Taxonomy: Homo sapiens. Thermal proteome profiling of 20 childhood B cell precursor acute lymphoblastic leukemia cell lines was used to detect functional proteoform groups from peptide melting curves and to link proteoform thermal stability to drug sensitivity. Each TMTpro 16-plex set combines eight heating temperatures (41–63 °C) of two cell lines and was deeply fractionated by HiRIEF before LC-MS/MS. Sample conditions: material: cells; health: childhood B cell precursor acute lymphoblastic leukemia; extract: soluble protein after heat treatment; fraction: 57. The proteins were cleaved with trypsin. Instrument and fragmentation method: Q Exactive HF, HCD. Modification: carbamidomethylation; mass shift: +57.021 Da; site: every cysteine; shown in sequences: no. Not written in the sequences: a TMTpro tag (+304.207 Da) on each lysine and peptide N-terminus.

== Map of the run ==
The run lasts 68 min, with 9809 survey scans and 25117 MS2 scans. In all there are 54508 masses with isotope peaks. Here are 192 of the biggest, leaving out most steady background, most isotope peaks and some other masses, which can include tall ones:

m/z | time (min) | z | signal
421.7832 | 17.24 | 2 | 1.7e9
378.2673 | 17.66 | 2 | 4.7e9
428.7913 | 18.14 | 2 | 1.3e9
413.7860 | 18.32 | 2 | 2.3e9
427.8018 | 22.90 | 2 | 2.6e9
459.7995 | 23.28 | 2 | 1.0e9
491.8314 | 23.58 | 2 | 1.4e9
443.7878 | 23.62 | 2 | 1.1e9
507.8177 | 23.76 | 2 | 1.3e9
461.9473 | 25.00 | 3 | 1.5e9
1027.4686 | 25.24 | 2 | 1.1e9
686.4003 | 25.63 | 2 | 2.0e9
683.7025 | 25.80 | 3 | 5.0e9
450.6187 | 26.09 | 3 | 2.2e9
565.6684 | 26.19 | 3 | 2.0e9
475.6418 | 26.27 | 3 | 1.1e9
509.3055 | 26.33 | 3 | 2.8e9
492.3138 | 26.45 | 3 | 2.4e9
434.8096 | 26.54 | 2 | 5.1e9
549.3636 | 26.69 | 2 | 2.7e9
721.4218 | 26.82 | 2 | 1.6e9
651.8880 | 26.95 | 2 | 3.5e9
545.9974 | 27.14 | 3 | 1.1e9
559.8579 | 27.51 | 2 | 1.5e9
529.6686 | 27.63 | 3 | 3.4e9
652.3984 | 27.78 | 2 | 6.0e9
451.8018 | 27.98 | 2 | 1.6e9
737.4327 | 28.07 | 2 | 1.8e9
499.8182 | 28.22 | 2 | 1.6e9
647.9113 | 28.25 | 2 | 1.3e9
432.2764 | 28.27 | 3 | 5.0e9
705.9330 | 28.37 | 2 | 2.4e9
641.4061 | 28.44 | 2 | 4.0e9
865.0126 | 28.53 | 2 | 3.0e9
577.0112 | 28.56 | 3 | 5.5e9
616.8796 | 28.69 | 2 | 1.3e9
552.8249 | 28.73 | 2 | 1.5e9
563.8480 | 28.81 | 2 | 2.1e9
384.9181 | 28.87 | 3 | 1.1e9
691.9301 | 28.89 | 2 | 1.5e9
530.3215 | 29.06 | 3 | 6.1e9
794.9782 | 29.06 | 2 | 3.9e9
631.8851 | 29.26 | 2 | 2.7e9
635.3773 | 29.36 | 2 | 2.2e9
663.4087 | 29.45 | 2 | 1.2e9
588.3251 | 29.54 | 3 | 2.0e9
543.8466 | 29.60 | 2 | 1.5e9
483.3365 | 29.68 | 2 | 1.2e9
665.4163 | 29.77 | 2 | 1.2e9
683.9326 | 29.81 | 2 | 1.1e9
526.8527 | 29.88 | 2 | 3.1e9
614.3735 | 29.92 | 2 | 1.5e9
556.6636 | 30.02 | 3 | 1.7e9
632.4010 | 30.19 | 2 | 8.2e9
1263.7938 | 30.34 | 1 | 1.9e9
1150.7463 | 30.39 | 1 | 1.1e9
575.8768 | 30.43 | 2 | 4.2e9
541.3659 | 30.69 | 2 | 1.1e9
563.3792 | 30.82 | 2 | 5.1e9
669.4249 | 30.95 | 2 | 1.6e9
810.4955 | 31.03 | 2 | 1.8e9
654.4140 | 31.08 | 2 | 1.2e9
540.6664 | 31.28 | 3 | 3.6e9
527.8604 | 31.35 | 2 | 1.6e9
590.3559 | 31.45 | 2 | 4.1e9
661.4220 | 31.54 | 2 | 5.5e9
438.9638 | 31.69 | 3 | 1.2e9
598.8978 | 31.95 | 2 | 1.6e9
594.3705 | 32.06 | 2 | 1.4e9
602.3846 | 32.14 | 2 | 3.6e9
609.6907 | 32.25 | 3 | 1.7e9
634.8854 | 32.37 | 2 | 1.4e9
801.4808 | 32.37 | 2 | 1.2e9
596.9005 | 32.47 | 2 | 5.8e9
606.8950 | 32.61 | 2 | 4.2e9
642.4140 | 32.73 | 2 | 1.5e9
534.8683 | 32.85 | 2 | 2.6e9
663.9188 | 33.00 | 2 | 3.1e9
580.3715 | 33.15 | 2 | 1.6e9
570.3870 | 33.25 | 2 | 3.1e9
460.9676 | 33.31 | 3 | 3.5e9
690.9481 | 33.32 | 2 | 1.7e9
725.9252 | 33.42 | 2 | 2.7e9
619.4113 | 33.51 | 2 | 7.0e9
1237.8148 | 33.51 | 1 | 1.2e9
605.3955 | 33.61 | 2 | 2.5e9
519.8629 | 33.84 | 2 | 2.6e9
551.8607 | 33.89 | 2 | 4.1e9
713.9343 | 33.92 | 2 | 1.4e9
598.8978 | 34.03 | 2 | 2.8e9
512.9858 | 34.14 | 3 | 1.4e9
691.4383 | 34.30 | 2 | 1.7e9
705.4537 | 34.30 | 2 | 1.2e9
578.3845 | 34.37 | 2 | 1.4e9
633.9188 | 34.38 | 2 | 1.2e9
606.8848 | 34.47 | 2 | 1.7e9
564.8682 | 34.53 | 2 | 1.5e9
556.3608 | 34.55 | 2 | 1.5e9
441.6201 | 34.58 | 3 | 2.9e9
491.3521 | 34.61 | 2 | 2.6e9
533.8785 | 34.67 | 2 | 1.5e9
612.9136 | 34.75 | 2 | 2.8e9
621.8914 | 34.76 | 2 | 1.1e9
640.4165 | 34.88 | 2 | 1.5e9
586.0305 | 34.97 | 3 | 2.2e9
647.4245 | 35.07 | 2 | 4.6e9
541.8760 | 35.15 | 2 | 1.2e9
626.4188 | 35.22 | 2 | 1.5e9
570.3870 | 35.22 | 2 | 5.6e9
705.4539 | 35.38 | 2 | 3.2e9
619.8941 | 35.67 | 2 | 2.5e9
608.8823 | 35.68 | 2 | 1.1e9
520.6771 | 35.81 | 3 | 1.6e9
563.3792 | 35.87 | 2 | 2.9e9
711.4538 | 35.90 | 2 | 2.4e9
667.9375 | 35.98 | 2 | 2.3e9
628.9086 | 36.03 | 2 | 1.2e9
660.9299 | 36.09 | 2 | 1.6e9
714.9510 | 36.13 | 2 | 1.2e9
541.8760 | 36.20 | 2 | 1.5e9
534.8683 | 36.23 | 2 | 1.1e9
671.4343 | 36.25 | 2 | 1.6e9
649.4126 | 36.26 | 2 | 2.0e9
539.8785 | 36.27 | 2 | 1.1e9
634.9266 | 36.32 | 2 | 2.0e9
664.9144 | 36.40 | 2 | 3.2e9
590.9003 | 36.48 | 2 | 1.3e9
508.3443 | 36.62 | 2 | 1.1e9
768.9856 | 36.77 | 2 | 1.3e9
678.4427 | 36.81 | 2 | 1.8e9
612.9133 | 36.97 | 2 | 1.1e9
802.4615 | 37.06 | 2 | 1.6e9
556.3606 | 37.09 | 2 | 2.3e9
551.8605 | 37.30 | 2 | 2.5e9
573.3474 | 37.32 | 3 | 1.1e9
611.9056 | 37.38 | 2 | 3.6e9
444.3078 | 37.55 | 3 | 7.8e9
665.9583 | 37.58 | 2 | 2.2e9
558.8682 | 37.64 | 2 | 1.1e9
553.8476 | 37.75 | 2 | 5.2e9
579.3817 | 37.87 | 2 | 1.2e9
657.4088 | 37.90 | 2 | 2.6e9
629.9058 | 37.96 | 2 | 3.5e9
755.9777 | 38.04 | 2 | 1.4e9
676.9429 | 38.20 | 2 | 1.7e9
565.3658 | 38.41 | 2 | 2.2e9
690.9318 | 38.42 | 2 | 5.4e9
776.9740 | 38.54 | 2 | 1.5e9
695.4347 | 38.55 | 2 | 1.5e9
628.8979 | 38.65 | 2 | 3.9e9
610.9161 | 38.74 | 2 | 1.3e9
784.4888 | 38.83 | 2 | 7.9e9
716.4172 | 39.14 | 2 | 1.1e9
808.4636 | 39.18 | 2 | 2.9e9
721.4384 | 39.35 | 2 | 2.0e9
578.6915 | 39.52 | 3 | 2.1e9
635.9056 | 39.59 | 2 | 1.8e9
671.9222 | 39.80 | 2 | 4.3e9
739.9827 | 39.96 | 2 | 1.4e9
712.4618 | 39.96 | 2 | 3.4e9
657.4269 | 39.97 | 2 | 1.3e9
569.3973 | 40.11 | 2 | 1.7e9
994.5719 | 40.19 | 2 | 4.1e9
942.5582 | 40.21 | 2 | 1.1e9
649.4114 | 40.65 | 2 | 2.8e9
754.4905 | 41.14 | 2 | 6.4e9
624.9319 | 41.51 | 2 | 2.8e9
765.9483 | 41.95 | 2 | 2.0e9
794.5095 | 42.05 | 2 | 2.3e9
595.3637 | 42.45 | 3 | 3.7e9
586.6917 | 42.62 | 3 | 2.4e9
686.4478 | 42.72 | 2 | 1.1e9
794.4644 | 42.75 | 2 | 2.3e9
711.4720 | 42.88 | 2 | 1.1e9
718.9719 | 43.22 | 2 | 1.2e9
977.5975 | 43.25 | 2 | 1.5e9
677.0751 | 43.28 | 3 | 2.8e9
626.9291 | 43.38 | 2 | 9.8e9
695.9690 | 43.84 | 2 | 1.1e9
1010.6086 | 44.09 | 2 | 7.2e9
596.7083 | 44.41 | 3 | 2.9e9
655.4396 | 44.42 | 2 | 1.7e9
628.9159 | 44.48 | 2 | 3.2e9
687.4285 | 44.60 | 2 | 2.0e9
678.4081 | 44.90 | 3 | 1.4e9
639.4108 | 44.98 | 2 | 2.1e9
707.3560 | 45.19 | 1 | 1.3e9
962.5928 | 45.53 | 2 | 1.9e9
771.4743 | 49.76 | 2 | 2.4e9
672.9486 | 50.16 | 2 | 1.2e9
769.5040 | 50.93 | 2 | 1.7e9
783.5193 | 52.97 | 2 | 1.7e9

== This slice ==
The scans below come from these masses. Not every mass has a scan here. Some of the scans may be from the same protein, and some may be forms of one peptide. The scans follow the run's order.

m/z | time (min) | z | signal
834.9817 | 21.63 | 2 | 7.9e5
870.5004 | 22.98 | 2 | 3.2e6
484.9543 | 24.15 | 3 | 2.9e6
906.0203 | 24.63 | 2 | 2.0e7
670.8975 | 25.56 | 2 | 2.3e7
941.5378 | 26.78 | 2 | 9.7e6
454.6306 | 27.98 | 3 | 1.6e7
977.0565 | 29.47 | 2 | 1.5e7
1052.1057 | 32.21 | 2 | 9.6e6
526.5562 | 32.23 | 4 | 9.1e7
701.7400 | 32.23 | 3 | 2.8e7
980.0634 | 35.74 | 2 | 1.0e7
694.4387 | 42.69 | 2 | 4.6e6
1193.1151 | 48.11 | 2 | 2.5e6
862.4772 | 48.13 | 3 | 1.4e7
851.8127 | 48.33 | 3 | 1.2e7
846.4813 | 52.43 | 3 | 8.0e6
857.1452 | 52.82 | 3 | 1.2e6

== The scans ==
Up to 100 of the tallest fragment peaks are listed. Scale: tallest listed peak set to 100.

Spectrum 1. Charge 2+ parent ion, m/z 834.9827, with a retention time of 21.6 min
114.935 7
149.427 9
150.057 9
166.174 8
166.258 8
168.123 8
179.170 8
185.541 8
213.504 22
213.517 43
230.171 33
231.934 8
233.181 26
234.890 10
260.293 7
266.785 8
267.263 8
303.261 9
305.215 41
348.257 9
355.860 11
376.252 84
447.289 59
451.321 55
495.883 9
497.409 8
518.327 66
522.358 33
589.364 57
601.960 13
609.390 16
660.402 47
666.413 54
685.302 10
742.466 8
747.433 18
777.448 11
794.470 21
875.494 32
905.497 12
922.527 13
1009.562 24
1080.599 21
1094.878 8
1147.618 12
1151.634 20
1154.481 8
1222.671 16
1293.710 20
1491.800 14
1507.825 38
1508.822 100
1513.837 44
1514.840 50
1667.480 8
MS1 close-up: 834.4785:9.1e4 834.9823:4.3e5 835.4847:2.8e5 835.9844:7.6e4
Peak identities: 305.22 -> tag ion; 348.26 -> a1; 376.25 -> b1; 447.29 -> b2; 451.32 -> y1; 518.33 -> b3; 522.36 -> y2; 589.36 -> b4; 609.39 -> y3; 660.40 -> b5; 666.41 -> y4; 747.43 -> b6; 777.45 -> y5-17; 794.47 -> y5; 875.49 -> b7; 905.50 -> y6-17; 922.53 -> y6; 1009.56 -> y7; 1080.60 -> y8; 1151.63 -> y9; 1222.67 -> y10; 1293.71 -> y11
Proposed peptide: AAAAASQQGSAK
Confidence in the match: 0.99
Competing matches: none close
Protein: F-box-like/WD repeat-containing protein TBL1XR1 (TBL1XR1, Q9BZK7)

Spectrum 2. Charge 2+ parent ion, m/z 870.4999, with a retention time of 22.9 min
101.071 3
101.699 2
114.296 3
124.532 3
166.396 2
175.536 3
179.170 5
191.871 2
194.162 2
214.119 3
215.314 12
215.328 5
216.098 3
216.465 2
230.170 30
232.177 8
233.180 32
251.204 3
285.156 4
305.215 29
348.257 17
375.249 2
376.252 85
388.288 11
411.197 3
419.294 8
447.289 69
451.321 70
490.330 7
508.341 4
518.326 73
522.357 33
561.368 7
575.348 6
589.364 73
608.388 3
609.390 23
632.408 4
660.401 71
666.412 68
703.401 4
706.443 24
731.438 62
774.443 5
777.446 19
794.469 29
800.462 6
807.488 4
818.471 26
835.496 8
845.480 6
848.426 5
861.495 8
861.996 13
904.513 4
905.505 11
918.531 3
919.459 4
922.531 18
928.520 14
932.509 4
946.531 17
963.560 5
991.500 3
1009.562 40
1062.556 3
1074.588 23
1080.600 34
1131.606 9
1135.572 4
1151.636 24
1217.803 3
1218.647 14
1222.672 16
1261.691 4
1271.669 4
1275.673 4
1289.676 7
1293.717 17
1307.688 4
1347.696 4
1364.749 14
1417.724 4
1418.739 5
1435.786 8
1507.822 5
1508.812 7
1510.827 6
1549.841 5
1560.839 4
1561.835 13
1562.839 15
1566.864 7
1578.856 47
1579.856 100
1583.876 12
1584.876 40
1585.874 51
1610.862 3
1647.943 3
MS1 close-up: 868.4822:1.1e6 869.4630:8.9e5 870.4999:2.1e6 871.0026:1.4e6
Against scan 1, this peptide measures about 71.03 Da heavier. The peaks in common include scan 1's y4, y5, y6, y7, y8, y9, y10 and y11. Shifted by that mass: that scan's b6 to 818.47 (b7 here), b7 to 946.53 (b8 here).
Peak identities: 101.07 -> imm. Q; 214.12 -> int(AAA); 216.10 -> int(SQ); 285.16 -> int(AAAA); 305.22 -> tag ion; 348.26 -> a1; 376.25 -> b1; 419.29 -> a2; 447.29 -> b2; 451.32 -> y1; 490.33 -> a3; 518.33 -> b3; 522.36 -> y2; 561.37 -> a4; 589.36 -> b4; 609.39 -> y3; 632.41 -> a5; 660.40 -> b5; 666.41 -> y4; 731.44 -> b6; 777.45 -> y5-17; 794.47 -> y5; 800.46 -> b7-18; 818.47 -> b7; 861.50 -> p-18^2; 862.00 -> p-18^2 M+1; 904.51 -> y6-18; 905.51 -> y6-17; 918.53 -> a8; 922.53 -> y6; 928.52 -> b8-18; 946.53 -> b8; 1009.56 -> y7; 1074.59 -> b9; 1080.60 -> y8; 1131.61 -> b10; 1151.64 -> y9; 1218.65 -> b11; 1222.67 -> y10; 1261.69 -> a12; 1271.67 -> b12-18; 1289.68 -> b12; 1293.72 -> y11; 1364.75 -> y12
Proposed peptide: AAAAAASQQGSAK
Confidence in the match: 0.99
Competing matches: none close
Protein: F-box-like/WD repeat-containing protein TBL1XR1 (TBL1XR1, Q9BZK7)

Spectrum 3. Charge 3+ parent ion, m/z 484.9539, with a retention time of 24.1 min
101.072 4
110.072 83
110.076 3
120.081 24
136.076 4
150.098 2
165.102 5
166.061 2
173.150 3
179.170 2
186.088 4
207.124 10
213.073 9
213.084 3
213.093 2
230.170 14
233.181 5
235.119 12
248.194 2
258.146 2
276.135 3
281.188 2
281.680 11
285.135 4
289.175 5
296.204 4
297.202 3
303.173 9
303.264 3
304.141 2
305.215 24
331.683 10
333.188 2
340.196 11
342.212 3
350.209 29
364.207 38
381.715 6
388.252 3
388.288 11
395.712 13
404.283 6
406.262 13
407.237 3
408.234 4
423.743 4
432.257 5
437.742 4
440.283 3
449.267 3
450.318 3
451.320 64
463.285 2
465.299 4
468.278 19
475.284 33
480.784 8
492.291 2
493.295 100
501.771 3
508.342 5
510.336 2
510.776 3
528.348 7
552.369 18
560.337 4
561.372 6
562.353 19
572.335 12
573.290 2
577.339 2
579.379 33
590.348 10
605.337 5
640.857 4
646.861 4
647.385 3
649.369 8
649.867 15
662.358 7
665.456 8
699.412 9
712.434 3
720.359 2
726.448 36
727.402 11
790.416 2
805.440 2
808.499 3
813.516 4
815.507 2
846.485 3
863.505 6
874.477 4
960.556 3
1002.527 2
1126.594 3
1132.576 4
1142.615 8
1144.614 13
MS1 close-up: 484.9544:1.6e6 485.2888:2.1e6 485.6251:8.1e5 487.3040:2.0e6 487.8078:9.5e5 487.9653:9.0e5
Peak identities: 101.07 -> imm. Q; 110.07 -> imm. H; 120.08 -> imm. F; 207.12 -> int(PH-28); 235.12 -> int(PH); 276.14 -> int(FQ); 281.68 -> y2-17^2; 285.14 -> int(HF); 305.22 -> tag ion; 364.21 -> b4^2; 406.26 -> b1; 423.74 -> y4-17^2; 432.26 -> y4^2; 437.74 -> b5^2; 451.32 -> y1; 465.30 -> a2; 475.28 -> b2-18; 480.78 -> y5^2; 493.30 -> b2; 501.77 -> b6^2; 561.37 -> y2-18; 562.35 -> a3; 572.34 -> b3-18; 579.38 -> y2; 590.35 -> b3; 699.41 -> a4; 726.45 -> y3; 727.40 -> b4; 846.49 -> y4-17; 863.51 -> y4; 874.48 -> b5; 960.56 -> y5; 1002.53 -> b6
Proposed peptide: TSPHFQK
Confidence in the match: 0.99
Competing matches: none close
Protein: Phosphatidylinositol 4,5-bisphosphate 3-kinase catalytic subunit gamma isoform (PIK3CG, P48736)

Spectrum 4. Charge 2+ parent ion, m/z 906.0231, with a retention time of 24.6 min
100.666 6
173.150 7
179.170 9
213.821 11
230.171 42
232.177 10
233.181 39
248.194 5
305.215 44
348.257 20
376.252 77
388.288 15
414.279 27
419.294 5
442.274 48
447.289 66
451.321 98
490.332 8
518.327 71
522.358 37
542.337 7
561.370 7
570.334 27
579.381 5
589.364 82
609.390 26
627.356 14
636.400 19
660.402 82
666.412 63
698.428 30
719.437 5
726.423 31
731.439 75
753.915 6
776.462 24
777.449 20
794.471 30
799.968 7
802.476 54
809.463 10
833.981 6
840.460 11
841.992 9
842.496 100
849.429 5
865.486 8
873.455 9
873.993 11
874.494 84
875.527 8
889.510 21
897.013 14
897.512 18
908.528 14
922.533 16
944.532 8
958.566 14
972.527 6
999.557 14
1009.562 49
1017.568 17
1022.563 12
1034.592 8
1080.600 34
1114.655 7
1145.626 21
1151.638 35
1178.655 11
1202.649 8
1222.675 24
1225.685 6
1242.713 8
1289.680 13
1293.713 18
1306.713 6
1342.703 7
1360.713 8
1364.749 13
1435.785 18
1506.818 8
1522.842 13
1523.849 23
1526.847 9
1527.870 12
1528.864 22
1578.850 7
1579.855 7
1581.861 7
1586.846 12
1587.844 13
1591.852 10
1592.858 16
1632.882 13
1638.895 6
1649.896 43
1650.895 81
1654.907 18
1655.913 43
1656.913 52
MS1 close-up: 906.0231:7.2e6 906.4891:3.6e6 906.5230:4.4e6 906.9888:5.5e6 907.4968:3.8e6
Compared with scan 2, this peptide measures about 71.05 Da heavier. Shared peaks include that scan's y5, y6, y7, y8, y9, y10, y11 and y12. Shifted by that mass: that scan's b7 to 889.51 (b8 here), b8 to 1017.57 (b9 here), b9 to 1145.63 (b10 here), b10 to 1202.65 (b11 here), b11 to 1289.68 (b12 here).
Peak identities: 305.22 -> tag ion; 348.26 -> a1; 376.25 -> b1; 419.29 -> a2; 447.29 -> b2; 451.32 -> y1; 490.33 -> a3; 518.33 -> b3; 522.36 -> y2; 561.37 -> a4; 589.36 -> b4; 609.39 -> y3; 660.40 -> b5; 666.41 -> y4; 731.44 -> b6; 776.46 -> y5-18; 777.45 -> y5-17; 794.47 -> y5; 802.48 -> b7; 889.51 -> b8; 897.01 -> p-18^2; 897.51 -> p-17^2; 922.53 -> y6; 999.56 -> b9-18; 1009.56 -> y7; 1017.57 -> b9; 1080.60 -> y8; 1145.63 -> b10; 1151.64 -> y9; 1202.65 -> b11; 1222.68 -> y10; 1289.68 -> b12; 1293.71 -> y11; 1342.70 -> b13-18; 1360.71 -> b13; 1364.75 -> y12; 1435.79 -> y13
Proposed peptide: AAAAAAASQQGSAK
Confidence in the match: 0.99
Competing matches: none close
Protein: F-box-like/WD repeat-containing protein TBL1XR1 (TBL1XR1, Q9BZK7)

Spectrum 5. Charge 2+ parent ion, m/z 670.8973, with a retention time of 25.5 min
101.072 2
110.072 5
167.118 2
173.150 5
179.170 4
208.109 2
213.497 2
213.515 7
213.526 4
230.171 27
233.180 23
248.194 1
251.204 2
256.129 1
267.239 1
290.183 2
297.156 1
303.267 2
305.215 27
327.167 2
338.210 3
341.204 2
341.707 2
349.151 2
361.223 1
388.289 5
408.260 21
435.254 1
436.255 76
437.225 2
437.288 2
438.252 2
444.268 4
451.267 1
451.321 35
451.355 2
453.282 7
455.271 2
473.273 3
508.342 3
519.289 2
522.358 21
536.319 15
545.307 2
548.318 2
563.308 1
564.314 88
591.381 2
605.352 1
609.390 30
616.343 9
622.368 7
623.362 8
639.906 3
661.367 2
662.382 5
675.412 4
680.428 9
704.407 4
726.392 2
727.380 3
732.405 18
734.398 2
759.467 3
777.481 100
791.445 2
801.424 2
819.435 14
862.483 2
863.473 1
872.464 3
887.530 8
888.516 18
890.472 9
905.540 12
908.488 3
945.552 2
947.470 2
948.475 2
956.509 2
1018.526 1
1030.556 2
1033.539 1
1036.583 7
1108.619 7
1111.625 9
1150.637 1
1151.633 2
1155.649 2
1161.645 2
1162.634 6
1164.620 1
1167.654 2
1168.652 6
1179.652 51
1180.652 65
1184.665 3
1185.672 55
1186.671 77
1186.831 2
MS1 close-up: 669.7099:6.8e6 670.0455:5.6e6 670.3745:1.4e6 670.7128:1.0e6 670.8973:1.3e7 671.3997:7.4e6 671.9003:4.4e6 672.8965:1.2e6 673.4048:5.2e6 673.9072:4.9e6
Peak identities: 101.07 -> imm. Q; 256.13 -> int(PAS); 297.16 -> int(QPA); 305.22 -> tag ion; 327.17 -> int(PASA); 408.26 -> a1; 436.26 -> b1; 444.27 -> y6-18^2; 451.32 -> y1; 522.36 -> y2; 536.32 -> a2; 564.31 -> b2; 591.38 -> y3-18; 609.39 -> y3; 661.37 -> b3; 662.38 -> p-17^2; 680.43 -> y4; 704.41 -> a4; 732.41 -> b4; 759.47 -> y5-18; 777.48 -> y5; 791.45 -> a5; 801.42 -> b5-18; 819.44 -> b5; 862.48 -> a6; 872.46 -> b6-18; 887.53 -> y6-18; 888.52 -> y6-17; 890.47 -> b6; 905.54 -> y6
Proposed peptide: MQPASAK
Confidence in the match: 0.99
Competing matches: none close
Protein: Prostaglandin E synthase 3 (PTGES3, Q15185)

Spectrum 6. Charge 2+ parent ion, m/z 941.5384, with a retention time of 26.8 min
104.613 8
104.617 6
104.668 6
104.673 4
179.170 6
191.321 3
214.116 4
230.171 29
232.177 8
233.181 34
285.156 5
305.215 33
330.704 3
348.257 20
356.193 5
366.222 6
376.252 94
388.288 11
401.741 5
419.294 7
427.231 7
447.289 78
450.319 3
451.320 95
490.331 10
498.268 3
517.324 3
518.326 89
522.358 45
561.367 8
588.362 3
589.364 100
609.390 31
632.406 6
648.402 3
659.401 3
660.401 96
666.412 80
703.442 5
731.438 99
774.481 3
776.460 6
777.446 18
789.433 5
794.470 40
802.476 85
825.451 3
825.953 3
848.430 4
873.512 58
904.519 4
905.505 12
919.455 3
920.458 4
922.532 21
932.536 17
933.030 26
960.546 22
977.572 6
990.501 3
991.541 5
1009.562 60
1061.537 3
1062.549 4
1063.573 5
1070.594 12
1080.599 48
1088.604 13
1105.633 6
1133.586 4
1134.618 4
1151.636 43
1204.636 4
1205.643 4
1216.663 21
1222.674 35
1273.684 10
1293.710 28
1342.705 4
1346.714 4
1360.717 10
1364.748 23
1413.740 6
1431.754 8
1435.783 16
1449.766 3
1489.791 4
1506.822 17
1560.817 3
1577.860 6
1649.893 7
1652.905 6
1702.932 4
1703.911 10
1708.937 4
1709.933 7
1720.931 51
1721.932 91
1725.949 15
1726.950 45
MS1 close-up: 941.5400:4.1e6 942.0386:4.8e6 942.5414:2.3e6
Against scan 4, this peptide measures about 71.03 Da heavier. Recurring here: that scan's y6, y7, y8, y9, y10, y11, y12 and y13. Moved by the same mass: scan 4's b8 to 960.55 (b9 here), b9 to 1088.60 (b10 here), b10 to 1216.66 (b11 here), b11 to 1273.68 (b12 here), b12 to 1360.72 (b13 here).
Peak identities: 285.16 -> int(AAAA); 305.22 -> tag ion; 348.26 -> a1; 376.25 -> b1; 419.29 -> a2; 447.29 -> b2; 451.32 -> y1; 490.33 -> a3; 518.33 -> b3; 522.36 -> y2; 561.37 -> a4; 589.36 -> b4; 609.39 -> y3; 632.41 -> a5; 648.40 -> y4-18; 660.40 -> b5; 666.41 -> y4; 703.44 -> a6; 731.44 -> b6; 774.48 -> a7; 776.46 -> y5-18; 777.45 -> y5-17; 794.47 -> y5; 802.48 -> b7; 873.51 -> b8; 904.52 -> y6-18; 905.51 -> y6-17; 922.53 -> y6; 932.54 -> p-18^2; 933.03 -> p-17^2; 960.55 -> b9; 1009.56 -> y7; 1063.57 -> y8-17; 1070.59 -> b10-18; 1080.60 -> y8; 1088.60 -> b10; 1134.62 -> y9-17; 1151.64 -> y9; 1205.64 -> y10-17; 1216.66 -> b11; 1222.67 -> y10; 1273.68 -> b12; 1293.71 -> y11; 1342.71 -> b13-18; 1360.72 -> b13; 1364.75 -> y12; 1413.74 -> b14-18; 1431.75 -> b14; 1435.78 -> y13; 1489.79 -> y14-17; 1506.82 -> y14
Proposed peptide: AAAAAAAASQQGSAK
Confidence in the match: 0.99
Competing matches: none close
Protein: F-box-like/WD repeat-containing protein TBL1XR1 (TBL1XR1, Q9BZK7)

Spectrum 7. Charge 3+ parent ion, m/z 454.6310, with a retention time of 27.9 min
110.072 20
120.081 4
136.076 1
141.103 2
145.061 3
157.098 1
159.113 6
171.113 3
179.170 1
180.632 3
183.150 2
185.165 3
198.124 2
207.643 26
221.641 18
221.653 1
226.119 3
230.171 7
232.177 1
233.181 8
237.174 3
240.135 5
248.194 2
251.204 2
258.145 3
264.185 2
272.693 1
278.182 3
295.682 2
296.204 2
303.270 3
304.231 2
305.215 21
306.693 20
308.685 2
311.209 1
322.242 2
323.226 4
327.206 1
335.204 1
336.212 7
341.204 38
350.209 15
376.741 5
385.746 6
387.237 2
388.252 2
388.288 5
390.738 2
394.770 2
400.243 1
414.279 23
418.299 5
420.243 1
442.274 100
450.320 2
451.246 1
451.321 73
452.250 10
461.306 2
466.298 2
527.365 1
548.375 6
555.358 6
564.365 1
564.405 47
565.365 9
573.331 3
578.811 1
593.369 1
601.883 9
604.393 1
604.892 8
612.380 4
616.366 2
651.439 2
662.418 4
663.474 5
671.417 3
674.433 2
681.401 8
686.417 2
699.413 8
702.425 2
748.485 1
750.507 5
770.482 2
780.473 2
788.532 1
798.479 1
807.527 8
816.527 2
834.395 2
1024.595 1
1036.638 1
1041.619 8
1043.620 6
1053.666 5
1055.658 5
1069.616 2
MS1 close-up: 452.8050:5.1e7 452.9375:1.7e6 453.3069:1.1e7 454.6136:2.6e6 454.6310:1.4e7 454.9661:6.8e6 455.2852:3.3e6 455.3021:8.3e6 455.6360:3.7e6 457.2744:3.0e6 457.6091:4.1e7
Peak identities: 110.07 -> imm. H; 145.06 -> int(SG); 171.11 -> int(GL); 221.64 -> b1^2; 240.14 -> int(SGL-18); 258.15 -> int(SGL); 305.22 -> tag ion; 341.20 -> b4-18^2; 350.21 -> b4^2; 390.74 -> b5-18^2; 414.28 -> a1; 442.27 -> b1; 451.32 -> y1; 564.41 -> y2; 663.47 -> y3; 671.42 -> a4; 681.40 -> b4-18; 699.41 -> b4; 770.48 -> a5; 780.47 -> b5-18; 798.48 -> b5
Proposed peptide: HSGLVLK
Confidence in the match: 0.70
Competing matches: none close
Protein: Hepatic triacylglycerol lipase (LIPC, P11150), if the peptide is right

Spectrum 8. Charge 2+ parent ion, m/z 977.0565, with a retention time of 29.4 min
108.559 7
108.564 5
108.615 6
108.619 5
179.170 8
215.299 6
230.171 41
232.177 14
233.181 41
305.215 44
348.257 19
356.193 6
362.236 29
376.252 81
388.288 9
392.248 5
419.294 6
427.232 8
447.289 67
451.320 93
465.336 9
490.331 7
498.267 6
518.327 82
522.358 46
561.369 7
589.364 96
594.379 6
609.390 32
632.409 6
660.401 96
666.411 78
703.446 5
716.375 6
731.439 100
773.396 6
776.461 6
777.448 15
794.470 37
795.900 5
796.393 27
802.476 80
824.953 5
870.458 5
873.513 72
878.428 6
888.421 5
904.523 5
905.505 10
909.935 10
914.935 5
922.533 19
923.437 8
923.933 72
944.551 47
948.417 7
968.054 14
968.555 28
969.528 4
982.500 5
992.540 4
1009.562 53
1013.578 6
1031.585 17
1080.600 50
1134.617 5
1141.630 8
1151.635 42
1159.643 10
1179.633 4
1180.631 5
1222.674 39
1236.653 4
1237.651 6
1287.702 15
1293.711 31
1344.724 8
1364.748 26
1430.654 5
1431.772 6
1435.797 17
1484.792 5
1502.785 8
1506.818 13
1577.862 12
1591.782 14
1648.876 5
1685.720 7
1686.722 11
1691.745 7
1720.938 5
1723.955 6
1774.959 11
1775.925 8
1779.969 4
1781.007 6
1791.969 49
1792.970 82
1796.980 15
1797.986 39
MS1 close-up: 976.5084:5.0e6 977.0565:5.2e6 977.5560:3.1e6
Compared with scan 6, the neutral mass is about 71.04 Da heavier. The peaks in common include that scan's y7, y8, y9, y10, y11, y12, y13 and y14. Moved by the same mass: that scan's b9 to 1031.59 (b10 here), b10 to 1159.64 (b11 here), b11 to 1287.70 (b12 here), b12 to 1344.72 (b13 here), b14 to 1502.79 (b15 here).
Peak identities: 305.22 -> tag ion; 348.26 -> a1; 376.25 -> b1; 419.29 -> a2; 447.29 -> b2; 451.32 -> y1; 490.33 -> a3; 518.33 -> b3; 522.36 -> y2; 561.37 -> a4; 589.36 -> b4; 609.39 -> y3; 632.41 -> a5; 660.40 -> b5; 666.41 -> y4; 703.45 -> a6; 731.44 -> b6; 776.46 -> y5-18; 777.45 -> y5-17; 794.47 -> y5; 802.48 -> b7; 873.51 -> b8; 904.52 -> y6-18; 905.51 -> y6-17; 922.53 -> y6; 944.55 -> b9; 968.05 -> p-18^2; 968.56 -> p-18^2 M+1; 992.54 -> y7-17; 1009.56 -> y7; 1013.58 -> b10-18; 1031.59 -> b10; 1080.60 -> y8; 1134.62 -> y9-17; 1141.63 -> b11-18; 1151.64 -> y9; 1159.64 -> b11; 1222.67 -> y10; 1287.70 -> b12; 1293.71 -> y11; 1344.72 -> b13; 1364.75 -> y12; 1435.80 -> y13; 1484.79 -> b15-18; 1502.79 -> b15; 1506.82 -> y14; 1577.86 -> y15
Proposed peptide: AAAAAAAAASQQGSAK
Confidence in the match: 0.99
Competing matches: none close
Protein: F-box-like/WD repeat-containing protein TBL1XR1 (TBL1XR1, Q9BZK7)

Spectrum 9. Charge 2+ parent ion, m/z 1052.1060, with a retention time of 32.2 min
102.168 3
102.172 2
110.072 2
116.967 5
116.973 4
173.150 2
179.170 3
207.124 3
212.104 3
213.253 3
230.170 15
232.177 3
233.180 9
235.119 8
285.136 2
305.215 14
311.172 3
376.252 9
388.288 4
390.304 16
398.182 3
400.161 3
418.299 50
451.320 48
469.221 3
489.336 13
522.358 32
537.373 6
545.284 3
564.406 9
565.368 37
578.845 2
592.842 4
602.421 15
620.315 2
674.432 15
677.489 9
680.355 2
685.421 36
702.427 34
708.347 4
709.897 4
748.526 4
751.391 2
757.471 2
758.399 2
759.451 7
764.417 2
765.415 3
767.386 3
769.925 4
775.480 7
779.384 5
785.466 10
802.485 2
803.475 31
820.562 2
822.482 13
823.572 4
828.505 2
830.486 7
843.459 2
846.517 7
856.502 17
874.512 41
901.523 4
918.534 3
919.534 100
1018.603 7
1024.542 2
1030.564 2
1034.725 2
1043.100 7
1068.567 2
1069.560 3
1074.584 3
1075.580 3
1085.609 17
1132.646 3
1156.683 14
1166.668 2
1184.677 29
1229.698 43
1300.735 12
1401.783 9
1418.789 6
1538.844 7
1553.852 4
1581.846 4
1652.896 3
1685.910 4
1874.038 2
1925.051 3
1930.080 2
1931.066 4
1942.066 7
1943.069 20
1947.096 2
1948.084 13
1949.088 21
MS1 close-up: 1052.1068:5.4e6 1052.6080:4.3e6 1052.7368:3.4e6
Peak identities: 110.07 -> imm. H; 207.12 -> int(PH-28); 212.10 -> int(PN); 235.12 -> int(PH); 285.14 -> int(FH); 305.22 -> tag ion; 311.17 -> int(PNV); 390.30 -> a1; 398.18 -> int(PHY); 418.30 -> b1; 451.32 -> y1; 469.22 -> int(PHYA); 522.36 -> y2; 537.37 -> a2; 545.28 -> int(PNVPH); 565.37 -> b2; 592.84 -> b8^2; 674.43 -> a3; 685.42 -> y3; 702.43 -> b3; 708.35 -> int(PNVPHY); 709.90 -> b10^2; 769.93 -> y11^2; 775.48 -> a4; 785.47 -> b4-18; 803.48 -> b4; 822.48 -> y4; 843.46 -> y12^2; 846.52 -> a5; 856.50 -> b5-18; 874.51 -> b5; 919.53 -> y5; 1018.60 -> y6; 1043.10 -> p-18^2; 1085.61 -> b7; 1132.65 -> y7; 1156.68 -> a8; 1166.67 -> b8-18; 1184.68 -> b8; 1229.70 -> y8; 1300.74 -> y9; 1401.78 -> y10; 1418.79 -> b10; 1538.84 -> y11; 1553.85 -> a11; 1581.85 -> b11; 1652.90 -> b12; 1685.91 -> y12
Proposed peptide: LFHTAPNVPHYAK
Confidence in the match: 0.99
Competing matches: none close
Protein: Methionine aminopeptidase 1 (METAP1, P53582)

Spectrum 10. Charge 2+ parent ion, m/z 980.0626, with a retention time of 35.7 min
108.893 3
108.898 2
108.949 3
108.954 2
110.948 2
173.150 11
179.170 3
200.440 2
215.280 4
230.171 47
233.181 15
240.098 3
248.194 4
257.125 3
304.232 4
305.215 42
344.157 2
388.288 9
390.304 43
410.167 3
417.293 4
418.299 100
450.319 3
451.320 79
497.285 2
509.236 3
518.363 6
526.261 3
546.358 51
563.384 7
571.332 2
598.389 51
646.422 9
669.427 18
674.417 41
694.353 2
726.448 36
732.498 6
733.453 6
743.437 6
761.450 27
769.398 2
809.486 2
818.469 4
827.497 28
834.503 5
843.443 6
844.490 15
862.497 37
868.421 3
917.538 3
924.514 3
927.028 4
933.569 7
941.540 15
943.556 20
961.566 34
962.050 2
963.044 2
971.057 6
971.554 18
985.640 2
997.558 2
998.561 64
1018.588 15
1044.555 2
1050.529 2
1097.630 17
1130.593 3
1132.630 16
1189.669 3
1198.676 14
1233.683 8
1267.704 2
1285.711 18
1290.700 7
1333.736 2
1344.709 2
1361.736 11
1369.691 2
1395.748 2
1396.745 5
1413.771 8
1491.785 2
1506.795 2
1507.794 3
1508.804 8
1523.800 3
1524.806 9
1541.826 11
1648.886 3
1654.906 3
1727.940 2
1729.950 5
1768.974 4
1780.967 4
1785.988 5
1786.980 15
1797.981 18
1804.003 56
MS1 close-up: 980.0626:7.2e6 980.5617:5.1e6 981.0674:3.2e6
Peak identities: 257.13 -> int(QQ); 305.22 -> tag ion; 344.16 -> int(QQS); 390.30 -> a1; 418.30 -> b1; 451.32 -> y1; 518.36 -> a2; 546.36 -> b2; 598.39 -> y2; 646.42 -> a3; 669.43 -> y3; 674.42 -> b3; 726.45 -> y4; 733.45 -> a4; 743.44 -> b4-18; 761.45 -> b4; 809.49 -> y5-18; 827.50 -> y5; 834.50 -> a5; 844.49 -> b5-18; 862.50 -> b5; 924.51 -> y6-17; 933.57 -> a6; 941.54 -> y6; 943.56 -> b6-18; 961.57 -> b6; 971.06 -> p-18^2; 971.55 -> p-17^2; 998.56 -> y7; 1018.59 -> b7; 1097.63 -> y8; 1132.63 -> b8; 1198.68 -> y9; 1233.68 -> b9; 1267.70 -> y10-18; 1285.71 -> y10; 1290.70 -> b10; 1333.74 -> a11; 1344.71 -> b11-17; 1361.74 -> b11; 1395.75 -> y11-18; 1396.75 -> y11-17; 1413.77 -> y11; 1491.79 -> b12-17; 1508.80 -> b12; 1524.81 -> y12-17; 1541.83 -> y12
Proposed peptide: IQQSTVGNTGAFK
Confidence in the match: 0.99
Competing matches: none close
Protein: Phosphatidylinositol 4,5-bisphosphate 3-kinase catalytic subunit gamma isoform (PIK3CG, P48736)

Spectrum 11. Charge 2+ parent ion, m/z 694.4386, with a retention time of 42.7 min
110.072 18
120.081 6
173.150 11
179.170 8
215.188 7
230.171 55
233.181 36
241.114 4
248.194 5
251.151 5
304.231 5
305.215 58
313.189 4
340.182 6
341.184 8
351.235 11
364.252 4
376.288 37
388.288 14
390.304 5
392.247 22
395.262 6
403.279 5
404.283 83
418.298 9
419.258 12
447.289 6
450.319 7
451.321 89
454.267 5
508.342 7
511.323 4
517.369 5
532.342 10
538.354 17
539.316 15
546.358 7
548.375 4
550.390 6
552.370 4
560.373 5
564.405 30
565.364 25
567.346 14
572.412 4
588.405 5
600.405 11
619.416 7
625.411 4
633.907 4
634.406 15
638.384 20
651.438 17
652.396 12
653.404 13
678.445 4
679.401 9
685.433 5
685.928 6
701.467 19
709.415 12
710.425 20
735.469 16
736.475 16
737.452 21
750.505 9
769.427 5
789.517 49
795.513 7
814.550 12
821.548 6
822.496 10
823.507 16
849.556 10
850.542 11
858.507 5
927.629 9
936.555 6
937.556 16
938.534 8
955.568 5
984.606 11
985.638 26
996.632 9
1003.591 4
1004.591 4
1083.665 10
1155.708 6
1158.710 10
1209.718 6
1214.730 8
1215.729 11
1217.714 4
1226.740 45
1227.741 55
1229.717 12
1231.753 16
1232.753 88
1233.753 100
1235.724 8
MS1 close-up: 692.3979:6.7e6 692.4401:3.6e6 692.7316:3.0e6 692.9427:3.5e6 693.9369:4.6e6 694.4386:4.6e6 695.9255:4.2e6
Peak identities: 120.08 -> imm. F; 305.22 -> tag ion; 364.25 -> a1; 392.25 -> b1; 451.32 -> y1; 511.32 -> a2; 539.32 -> b2; 565.36 -> y2; 652.40 -> b3; 653.40 -> b3 M+1; 678.45 -> y3; 685.43 -> p-17^2; 685.93 -> p-17^2 M+1; 709.42 -> b4; 710.43 -> b4 M+1; 735.47 -> y4; 736.48 -> y4 M+1; 822.50 -> b5; 823.51 -> b5 M+1; 936.56 -> b6; 937.56 -> b6 M+1
Proposed peptide: SFLGINK via the M+1 peak
Confidence in the match: 0.80
Competing matches: none close
Protein: Phosphatidylinositol 4,5-bisphosphate 3-kinase catalytic subunit gamma isoform (PIK3CG, P48736), if the peptide is right
Likely also present: VYAVLSK, 2+, precursor 694.44. Ions: 538.35 -> y2; 567.35 -> b2; 638.38 -> b3; 651.44 -> y3; 737.45 -> b4; 750.51 -> y4; 821.55 -> y5; 850.54 -> b5; 984.61 -> y6

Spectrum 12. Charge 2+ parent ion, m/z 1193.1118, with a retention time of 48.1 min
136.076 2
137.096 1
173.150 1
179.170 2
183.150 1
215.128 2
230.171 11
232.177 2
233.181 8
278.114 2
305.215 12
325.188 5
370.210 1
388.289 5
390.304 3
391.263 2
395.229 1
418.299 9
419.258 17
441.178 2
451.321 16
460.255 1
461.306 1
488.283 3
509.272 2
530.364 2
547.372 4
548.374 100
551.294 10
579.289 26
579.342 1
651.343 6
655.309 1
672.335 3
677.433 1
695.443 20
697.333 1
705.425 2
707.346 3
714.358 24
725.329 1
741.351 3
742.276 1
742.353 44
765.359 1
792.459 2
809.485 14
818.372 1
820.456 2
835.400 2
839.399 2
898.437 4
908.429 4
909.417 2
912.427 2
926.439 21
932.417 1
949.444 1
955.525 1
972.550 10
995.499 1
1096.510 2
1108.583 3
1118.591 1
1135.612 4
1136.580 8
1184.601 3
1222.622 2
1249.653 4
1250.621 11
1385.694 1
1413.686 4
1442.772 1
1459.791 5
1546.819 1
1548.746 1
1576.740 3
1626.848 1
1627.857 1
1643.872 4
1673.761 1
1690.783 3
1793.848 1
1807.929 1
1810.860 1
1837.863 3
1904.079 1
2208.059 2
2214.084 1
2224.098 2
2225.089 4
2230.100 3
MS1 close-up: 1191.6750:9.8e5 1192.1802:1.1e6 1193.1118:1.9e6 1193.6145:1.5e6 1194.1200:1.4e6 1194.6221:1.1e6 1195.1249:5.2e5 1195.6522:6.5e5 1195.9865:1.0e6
Peak identities: 136.08 -> imm. Y; 278.11 -> int(NY); 305.22 -> tag ion; 325.19 -> int(PLN); 391.26 -> a1; 395.23 -> int(PSPL); 419.26 -> b1; 441.18 -> int(NYY); 451.32 -> y1; 509.27 -> int(PSPLN); 530.36 -> y2-18; 548.37 -> y2; 551.29 -> a2; 579.29 -> b2; 672.34 -> int(PSPLNY); 677.43 -> y3-18; 695.44 -> y3; 714.36 -> a3; 725.33 -> b3-17; 742.35 -> b3; 765.36 -> int(PLNYYN); 792.46 -> y4-17; 809.49 -> y4; 839.40 -> b4; 898.44 -> a5; 908.43 -> b5-18; 909.42 -> b5-17; 926.44 -> b5; 955.53 -> y5-17; 972.55 -> y5; 1108.58 -> a7; 1118.59 -> y6-17; 1135.61 -> y6; 1136.58 -> b7; 1184.60 -> p-17^2; 1222.62 -> a8; 1249.65 -> y7; 1250.62 -> b8; 1385.69 -> a9; 1413.69 -> b9; 1442.77 -> y9-17; 1459.79 -> y9; 1546.82 -> y10; 1548.75 -> a10; 1576.74 -> b10; 1626.85 -> y11-17; 1627.86 -> y11-17 M+1; 1643.87 -> y11; 1673.76 -> b11-17; 1690.78 -> b11; 1837.86 -> b12
Proposed peptide: NCYPSPLNYYNFPK
Confidence in the match: 0.99
Competing matches: none close
Protein: Methionine aminopeptidase 1 (METAP1, P53582)

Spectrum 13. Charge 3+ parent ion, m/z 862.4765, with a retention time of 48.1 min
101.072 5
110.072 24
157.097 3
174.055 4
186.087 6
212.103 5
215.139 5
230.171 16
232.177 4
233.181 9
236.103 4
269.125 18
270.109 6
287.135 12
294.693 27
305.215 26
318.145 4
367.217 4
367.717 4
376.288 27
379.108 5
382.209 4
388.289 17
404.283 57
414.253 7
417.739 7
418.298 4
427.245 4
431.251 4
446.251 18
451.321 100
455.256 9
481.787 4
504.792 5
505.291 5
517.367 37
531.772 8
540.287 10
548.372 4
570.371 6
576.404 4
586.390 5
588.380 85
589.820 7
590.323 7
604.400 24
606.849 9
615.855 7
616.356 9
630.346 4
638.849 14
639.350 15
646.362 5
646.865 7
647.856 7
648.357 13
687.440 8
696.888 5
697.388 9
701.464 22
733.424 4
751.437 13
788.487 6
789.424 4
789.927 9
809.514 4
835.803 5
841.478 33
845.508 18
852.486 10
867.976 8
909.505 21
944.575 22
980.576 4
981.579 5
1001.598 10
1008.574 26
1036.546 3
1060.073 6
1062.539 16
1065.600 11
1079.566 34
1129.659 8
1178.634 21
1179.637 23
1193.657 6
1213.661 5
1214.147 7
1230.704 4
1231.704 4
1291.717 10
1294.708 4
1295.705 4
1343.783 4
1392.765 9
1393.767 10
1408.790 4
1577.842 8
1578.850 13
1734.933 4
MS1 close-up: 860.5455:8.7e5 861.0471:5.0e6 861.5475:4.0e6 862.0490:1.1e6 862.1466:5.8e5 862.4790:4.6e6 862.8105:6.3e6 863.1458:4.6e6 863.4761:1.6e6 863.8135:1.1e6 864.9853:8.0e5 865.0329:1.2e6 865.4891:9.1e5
Peak identities: 101.07 -> imm. Q; 110.07 -> imm. H; 157.10 -> int(GV); 186.09 -> int(GQ); 215.14 -> int(TL); 269.13 -> int(GQT-18); 287.14 -> int(GQT); 294.69 -> y2^2; 305.22 -> tag ion; 318.15 -> int(VW[Dioxidation]); 376.29 -> a1; 379.11 -> int(W[Dioxidation]C); 404.28 -> b1; 431.25 -> y4^2; 451.32 -> y1; 517.37 -> b2; 531.77 -> y5-17^2; 540.29 -> y5^2; 570.37 -> y2-18; 576.40 -> a3; 586.39 -> b3-18; 588.38 -> y2; 589.82 -> y6^2; 590.32 -> y6^2 M+1; 604.40 -> b3; 646.36 -> y7^2; 687.44 -> b4-64; 696.89 -> y8^2; 697.39 -> y8^2 M+1; 701.46 -> y3; 733.42 -> b4-18; 751.44 -> b4; 788.49 -> b5-64; 789.42 -> y10^2; 845.51 -> b6-64; 852.49 -> b5; 909.51 -> b6; 944.58 -> b7-64; 980.58 -> a7; 981.58 -> a7 M+1; 1001.60 -> b8-64; 1008.57 -> b7; 1062.54 -> y5-17; 1065.60 -> b8; 1079.57 -> y5; 1129.66 -> b9-64; 1178.63 -> y6; 1179.64 -> y6 M+1; 1193.66 -> b9; 1230.70 -> b10-64; 1231.70 -> b10-64 M+1; 1291.72 -> y7; 1294.71 -> b10; 1295.71 -> b10 M+1; 1343.78 -> b11-64; 1392.77 -> y8; 1393.77 -> y8 M+1; 1577.84 -> y10; 1578.85 -> y10 M+1
Proposed peptide: VLSM[Oxidation]TGVGQTLVW[Dioxidation]CLHK
Confidence in the match: 0.90
Competing matches: none close
Protein: GTP cyclohydrolase 1 feedback regulatory protein (GCHFR, P30047)

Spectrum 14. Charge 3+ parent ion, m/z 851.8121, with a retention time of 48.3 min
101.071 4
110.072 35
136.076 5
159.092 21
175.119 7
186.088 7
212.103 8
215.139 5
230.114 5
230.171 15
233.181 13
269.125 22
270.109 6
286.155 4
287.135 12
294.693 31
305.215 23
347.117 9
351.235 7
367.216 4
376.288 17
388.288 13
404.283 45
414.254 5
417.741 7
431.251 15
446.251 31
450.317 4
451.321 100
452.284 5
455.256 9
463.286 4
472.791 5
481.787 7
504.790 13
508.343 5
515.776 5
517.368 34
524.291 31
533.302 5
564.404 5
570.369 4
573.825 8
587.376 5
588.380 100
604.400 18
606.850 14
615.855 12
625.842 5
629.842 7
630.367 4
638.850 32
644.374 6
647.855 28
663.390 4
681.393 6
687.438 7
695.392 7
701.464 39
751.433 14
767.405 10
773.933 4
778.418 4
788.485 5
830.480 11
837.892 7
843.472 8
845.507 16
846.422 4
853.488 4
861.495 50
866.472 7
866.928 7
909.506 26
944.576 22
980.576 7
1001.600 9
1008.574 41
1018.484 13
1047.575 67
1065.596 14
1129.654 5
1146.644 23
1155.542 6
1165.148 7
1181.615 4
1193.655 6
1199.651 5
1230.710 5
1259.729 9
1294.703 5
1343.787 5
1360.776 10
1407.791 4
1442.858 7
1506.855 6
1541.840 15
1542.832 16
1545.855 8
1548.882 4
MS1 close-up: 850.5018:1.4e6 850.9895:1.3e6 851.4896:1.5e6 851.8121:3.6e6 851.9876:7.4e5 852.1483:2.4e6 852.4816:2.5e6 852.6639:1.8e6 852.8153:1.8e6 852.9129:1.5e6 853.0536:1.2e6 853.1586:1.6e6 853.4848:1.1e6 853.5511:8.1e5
Relative to scan 13, the neutral mass is about 31.99 Da lighter. Recurring here: scan 13's b8, b9, b10, y1, y2, y2^2, y3 and y4^2. Moved by the same mass, divided by the ion's charge: that scan's y5 to 1047.58, y5^2 to 524.29, y6 to 1146.64, y6^2 to 573.83, y7 to 1259.73.
Peak identities: 101.07 -> imm. Q; 110.07 -> imm. H; 159.09 -> imm. W; 186.09 -> int(GQ); 212.10 -> int(QT-18); 215.14 -> int(TL); 230.11 -> int(QT); 269.13 -> int(GQT-18); 286.16 -> int(VW); 287.14 -> int(GQT); 294.69 -> y2^2; 305.22 -> tag ion; 347.12 -> int(WC); 351.24 -> y3^2; 376.29 -> a1; 404.28 -> b1; 431.25 -> y4^2; 451.32 -> y1; 515.78 -> y5-17^2; 517.37 -> b2; 524.29 -> y5^2; 570.37 -> y2-18; 573.83 -> y6^2; 588.38 -> y2; 604.40 -> b3; 630.37 -> y7^2; 687.44 -> b4-64; 701.46 -> y3; 751.43 -> b4; 788.49 -> b5-64; 830.48 -> p-64^3; 845.51 -> b6-64; 861.50 -> y4; 909.51 -> b6; 944.58 -> b7-64; 980.58 -> a7; 1001.60 -> b8-64; 1008.57 -> b7; 1047.58 -> y5; 1065.60 -> b8; 1129.65 -> b9-64; 1146.64 -> y6; 1193.66 -> b9; 1230.71 -> b10-64; 1259.73 -> y7; 1294.70 -> b10; 1343.79 -> b11-64; 1360.78 -> y8; 1407.79 -> b11; 1442.86 -> b12-64; 1506.86 -> b12; 1545.86 -> y10
Proposed peptide: VLSM[Oxidation]TGVGQTLVWCLHK
Confidence in the match: 0.99
Competing matches: none close
Protein: GTP cyclohydrolase 1 feedback regulatory protein (GCHFR, P30047)

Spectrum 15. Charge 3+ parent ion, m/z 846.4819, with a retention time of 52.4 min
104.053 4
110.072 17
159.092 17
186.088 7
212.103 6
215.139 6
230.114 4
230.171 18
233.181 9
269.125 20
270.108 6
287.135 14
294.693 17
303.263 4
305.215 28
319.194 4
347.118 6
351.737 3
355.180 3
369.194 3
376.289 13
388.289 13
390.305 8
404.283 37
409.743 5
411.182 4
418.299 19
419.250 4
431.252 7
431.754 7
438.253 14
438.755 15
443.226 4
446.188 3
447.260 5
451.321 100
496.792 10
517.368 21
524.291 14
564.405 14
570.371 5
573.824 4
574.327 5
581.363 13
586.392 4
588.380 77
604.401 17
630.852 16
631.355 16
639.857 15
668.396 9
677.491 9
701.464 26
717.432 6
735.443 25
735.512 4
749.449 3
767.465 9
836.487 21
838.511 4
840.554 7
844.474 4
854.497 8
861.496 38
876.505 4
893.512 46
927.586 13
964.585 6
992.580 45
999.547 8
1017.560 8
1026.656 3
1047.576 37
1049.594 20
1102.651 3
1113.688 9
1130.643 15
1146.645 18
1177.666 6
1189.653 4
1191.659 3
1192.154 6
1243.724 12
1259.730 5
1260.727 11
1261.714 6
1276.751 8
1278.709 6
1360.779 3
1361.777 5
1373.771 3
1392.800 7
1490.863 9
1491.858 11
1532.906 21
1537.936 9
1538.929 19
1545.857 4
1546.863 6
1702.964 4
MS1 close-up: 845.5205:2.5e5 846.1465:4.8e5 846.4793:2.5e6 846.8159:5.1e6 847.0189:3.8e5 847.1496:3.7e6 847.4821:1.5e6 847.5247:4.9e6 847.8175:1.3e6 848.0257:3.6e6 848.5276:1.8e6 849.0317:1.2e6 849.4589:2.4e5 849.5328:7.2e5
Compared with scan 14, the neutral mass is about 15.99 Da lighter. Recurring here: that scan's y4^2, y5, y5^2, y6, y6^2, y7, y8 and y10. Moved by the same mass: that scan's b4 to 735.44, b6 to 893.51, b7 to 992.58, b8 to 1049.59, b9 to 1177.67.
Peak identities: 104.05 -> imm. M; 110.07 -> imm. H; 159.09 -> imm. W; 186.09 -> int(GQ); 212.10 -> int(QT-18); 215.14 -> int(TL); 230.11 -> int(QT); 269.13 -> int(GQT-18); 287.14 -> int(GQT); 294.69 -> y2^2; 305.22 -> tag ion; 347.12 -> int(WC); 376.29 -> a1; 404.28 -> b1; 411.18 -> int(CLH); 431.25 -> y4^2; 431.75 -> y4^2 M+1; 446.19 -> int(VWC); 451.32 -> y1; 517.37 -> b2; 524.29 -> y5^2; 570.37 -> y2-18; 573.82 -> y6^2; 574.33 -> y6^2 M+1; 586.39 -> b3-18; 588.38 -> y2; 604.40 -> b3; 701.46 -> y3; 717.43 -> b4-18; 735.44 -> b4; 836.49 -> b5; 844.47 -> y4-17; 861.50 -> y4; 893.51 -> b6; 964.59 -> a7; 992.58 -> b7; 1047.58 -> y5; 1049.59 -> b8; 1146.65 -> y6; 1177.67 -> b9; 1259.73 -> y7; 1278.71 -> b10; 1360.78 -> y8; 1361.78 -> y8 M+1; 1373.77 -> b11-18; 1490.86 -> b12; 1491.86 -> b12 M+1; 1545.86 -> y10; 1546.86 -> y10 M+1
Proposed peptide: VLSMTGVGQTLVWCLHK
Confidence in the match: 0.99
Competing matches: none close
Protein: GTP cyclohydrolase 1 feedback regulatory protein (GCHFR, P30047)

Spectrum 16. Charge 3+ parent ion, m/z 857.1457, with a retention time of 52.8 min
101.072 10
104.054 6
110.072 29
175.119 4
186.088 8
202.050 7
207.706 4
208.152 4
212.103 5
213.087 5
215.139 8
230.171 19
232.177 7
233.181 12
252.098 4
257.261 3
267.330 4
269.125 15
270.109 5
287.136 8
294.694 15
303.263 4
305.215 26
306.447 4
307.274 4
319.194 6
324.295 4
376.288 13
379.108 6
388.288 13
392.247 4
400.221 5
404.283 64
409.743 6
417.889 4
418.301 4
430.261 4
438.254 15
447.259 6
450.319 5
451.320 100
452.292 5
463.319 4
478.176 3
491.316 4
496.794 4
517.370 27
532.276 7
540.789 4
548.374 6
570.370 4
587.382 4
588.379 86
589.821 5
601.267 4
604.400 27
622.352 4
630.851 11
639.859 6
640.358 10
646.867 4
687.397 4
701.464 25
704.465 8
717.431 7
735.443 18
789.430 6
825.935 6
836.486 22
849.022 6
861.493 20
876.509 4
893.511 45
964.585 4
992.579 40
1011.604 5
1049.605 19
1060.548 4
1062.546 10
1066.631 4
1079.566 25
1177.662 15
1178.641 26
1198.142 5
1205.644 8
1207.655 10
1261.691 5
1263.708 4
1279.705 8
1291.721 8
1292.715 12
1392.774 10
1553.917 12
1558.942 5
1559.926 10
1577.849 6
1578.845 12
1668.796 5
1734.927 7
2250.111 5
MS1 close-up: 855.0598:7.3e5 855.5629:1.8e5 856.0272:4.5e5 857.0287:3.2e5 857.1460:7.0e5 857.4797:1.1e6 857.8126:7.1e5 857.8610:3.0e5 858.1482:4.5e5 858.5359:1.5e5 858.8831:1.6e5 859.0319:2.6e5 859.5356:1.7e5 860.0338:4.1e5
Relative to scan 13, this peptide measures about 15.99 Da lighter. Shared peaks include that scan's y3, y5, y6, y6^2, y7, y8, y10 and y10^2. Shifted by that mass: that scan's b4 to 735.44, b5 to 836.49, b6 to 893.51, b7 to 992.58, b8 to 1049.61.
Peak identities: 101.07 -> imm. Q; 104.05 -> imm. M; 110.07 -> imm. H; 186.09 -> int(GQ); 215.14 -> int(TL); 269.13 -> int(GQT-18); 287.14 -> int(GQT); 294.69 -> y2^2; 305.22 -> tag ion; 376.29 -> a1; 379.11 -> int(W[Dioxidation]C); 400.22 -> int(GQTL); 404.28 -> b1; 451.32 -> y1; 478.18 -> int(VW[Dioxidation]C); 517.37 -> b2; 532.28 -> int(TLVW[Dioxidation]); 570.37 -> y2-18; 588.38 -> y2; 589.82 -> y6^2; 604.40 -> b3; 701.46 -> y3; 717.43 -> b4-18; 735.44 -> b4; 789.43 -> y10^2; 836.49 -> b5; 861.49 -> y4; 893.51 -> b6; 964.59 -> a7; 992.58 -> b7; 1049.61 -> b8; 1062.55 -> y5-17; 1079.57 -> y5; 1177.66 -> b9; 1178.64 -> y6; 1261.69 -> b10-17; 1291.72 -> y7; 1392.77 -> y8; 1577.85 -> y10; 1578.85 -> y10 M+1
Proposed peptide: VLSMTGVGQTLVW[Dioxidation]CLHK
Confidence in the match: 0.90
Competing matches: none close
Protein: GTP cyclohydrolase 1 feedback regulatory protein (GCHFR, P30047)

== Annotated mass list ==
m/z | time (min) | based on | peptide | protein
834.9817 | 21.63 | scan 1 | AAAAASQQGSAK | TBL1XR1
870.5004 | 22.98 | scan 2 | AAAAAASQQGSAK | TBL1XR1
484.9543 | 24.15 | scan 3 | TSPHFQK | PIK3CG
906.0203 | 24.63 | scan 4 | AAAAAAASQQGSAK | TBL1XR1
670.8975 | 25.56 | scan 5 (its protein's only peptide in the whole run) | MQPASAK | PTGES3 (rests on one peptide)
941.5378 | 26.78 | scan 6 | AAAAAAAASQQGSAK | TBL1XR1
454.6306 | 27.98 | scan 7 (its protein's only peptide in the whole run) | HSGLVLK (uncertain) | LIPC, if the peptide is right (rests on one peptide)
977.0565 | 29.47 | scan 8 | AAAAAAAAASQQGSAK | TBL1XR1
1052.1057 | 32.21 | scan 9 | LFHTAPNVPHYAK | METAP1
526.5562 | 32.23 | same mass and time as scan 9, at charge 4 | LFHTAPNVPHYAK | METAP1
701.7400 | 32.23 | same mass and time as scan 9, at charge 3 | LFHTAPNVPHYAK | METAP1
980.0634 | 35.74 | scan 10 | IQQSTVGNTGAFK | PIK3CG
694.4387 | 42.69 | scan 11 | SFLGINK via the M+1 peak (uncertain) | PIK3CG, if the peptide is right
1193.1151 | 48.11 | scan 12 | NCYPSPLNYYNFPK | METAP1
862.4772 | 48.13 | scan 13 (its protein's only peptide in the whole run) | VLSM[Oxidation]TGVGQTLVW[Dioxidation]CLHK | GCHFR (rests on one peptide)
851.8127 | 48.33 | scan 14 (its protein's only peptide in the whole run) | VLSM[Oxidation]TGVGQTLVWCLHK | GCHFR (rests on one peptide)
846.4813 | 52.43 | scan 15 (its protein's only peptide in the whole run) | VLSMTGVGQTLVWCLHK | GCHFR (rests on one peptide)
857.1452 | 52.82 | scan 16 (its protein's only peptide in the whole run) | VLSMTGVGQTLVW[Dioxidation]CLHK | GCHFR (rests on one peptide)

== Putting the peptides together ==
- Scans 1, 2, 4, 6 and 8: 5 peptides of F-box-like/WD repeat-containing protein TBL1XR1 (TBL1XR1, Q9BZK7). These scans cover residues 110-125 of its 514 residues.
- Scans 3 and 10: 2 peptides of Phosphatidylinositol 4,5-bisphosphate 3-kinase catalytic subunit gamma isoform (PIK3CG, P48736). These scans cover residues 891-903 and 1002-1008 of its 1102 residues. Scan 11 may belong here too.
- Scans 9 and 12: 2 peptides of Methionine aminopeptidase 1 (METAP1, P53582). These scans cover residues 178-191 and 299-311 of its 386 residues.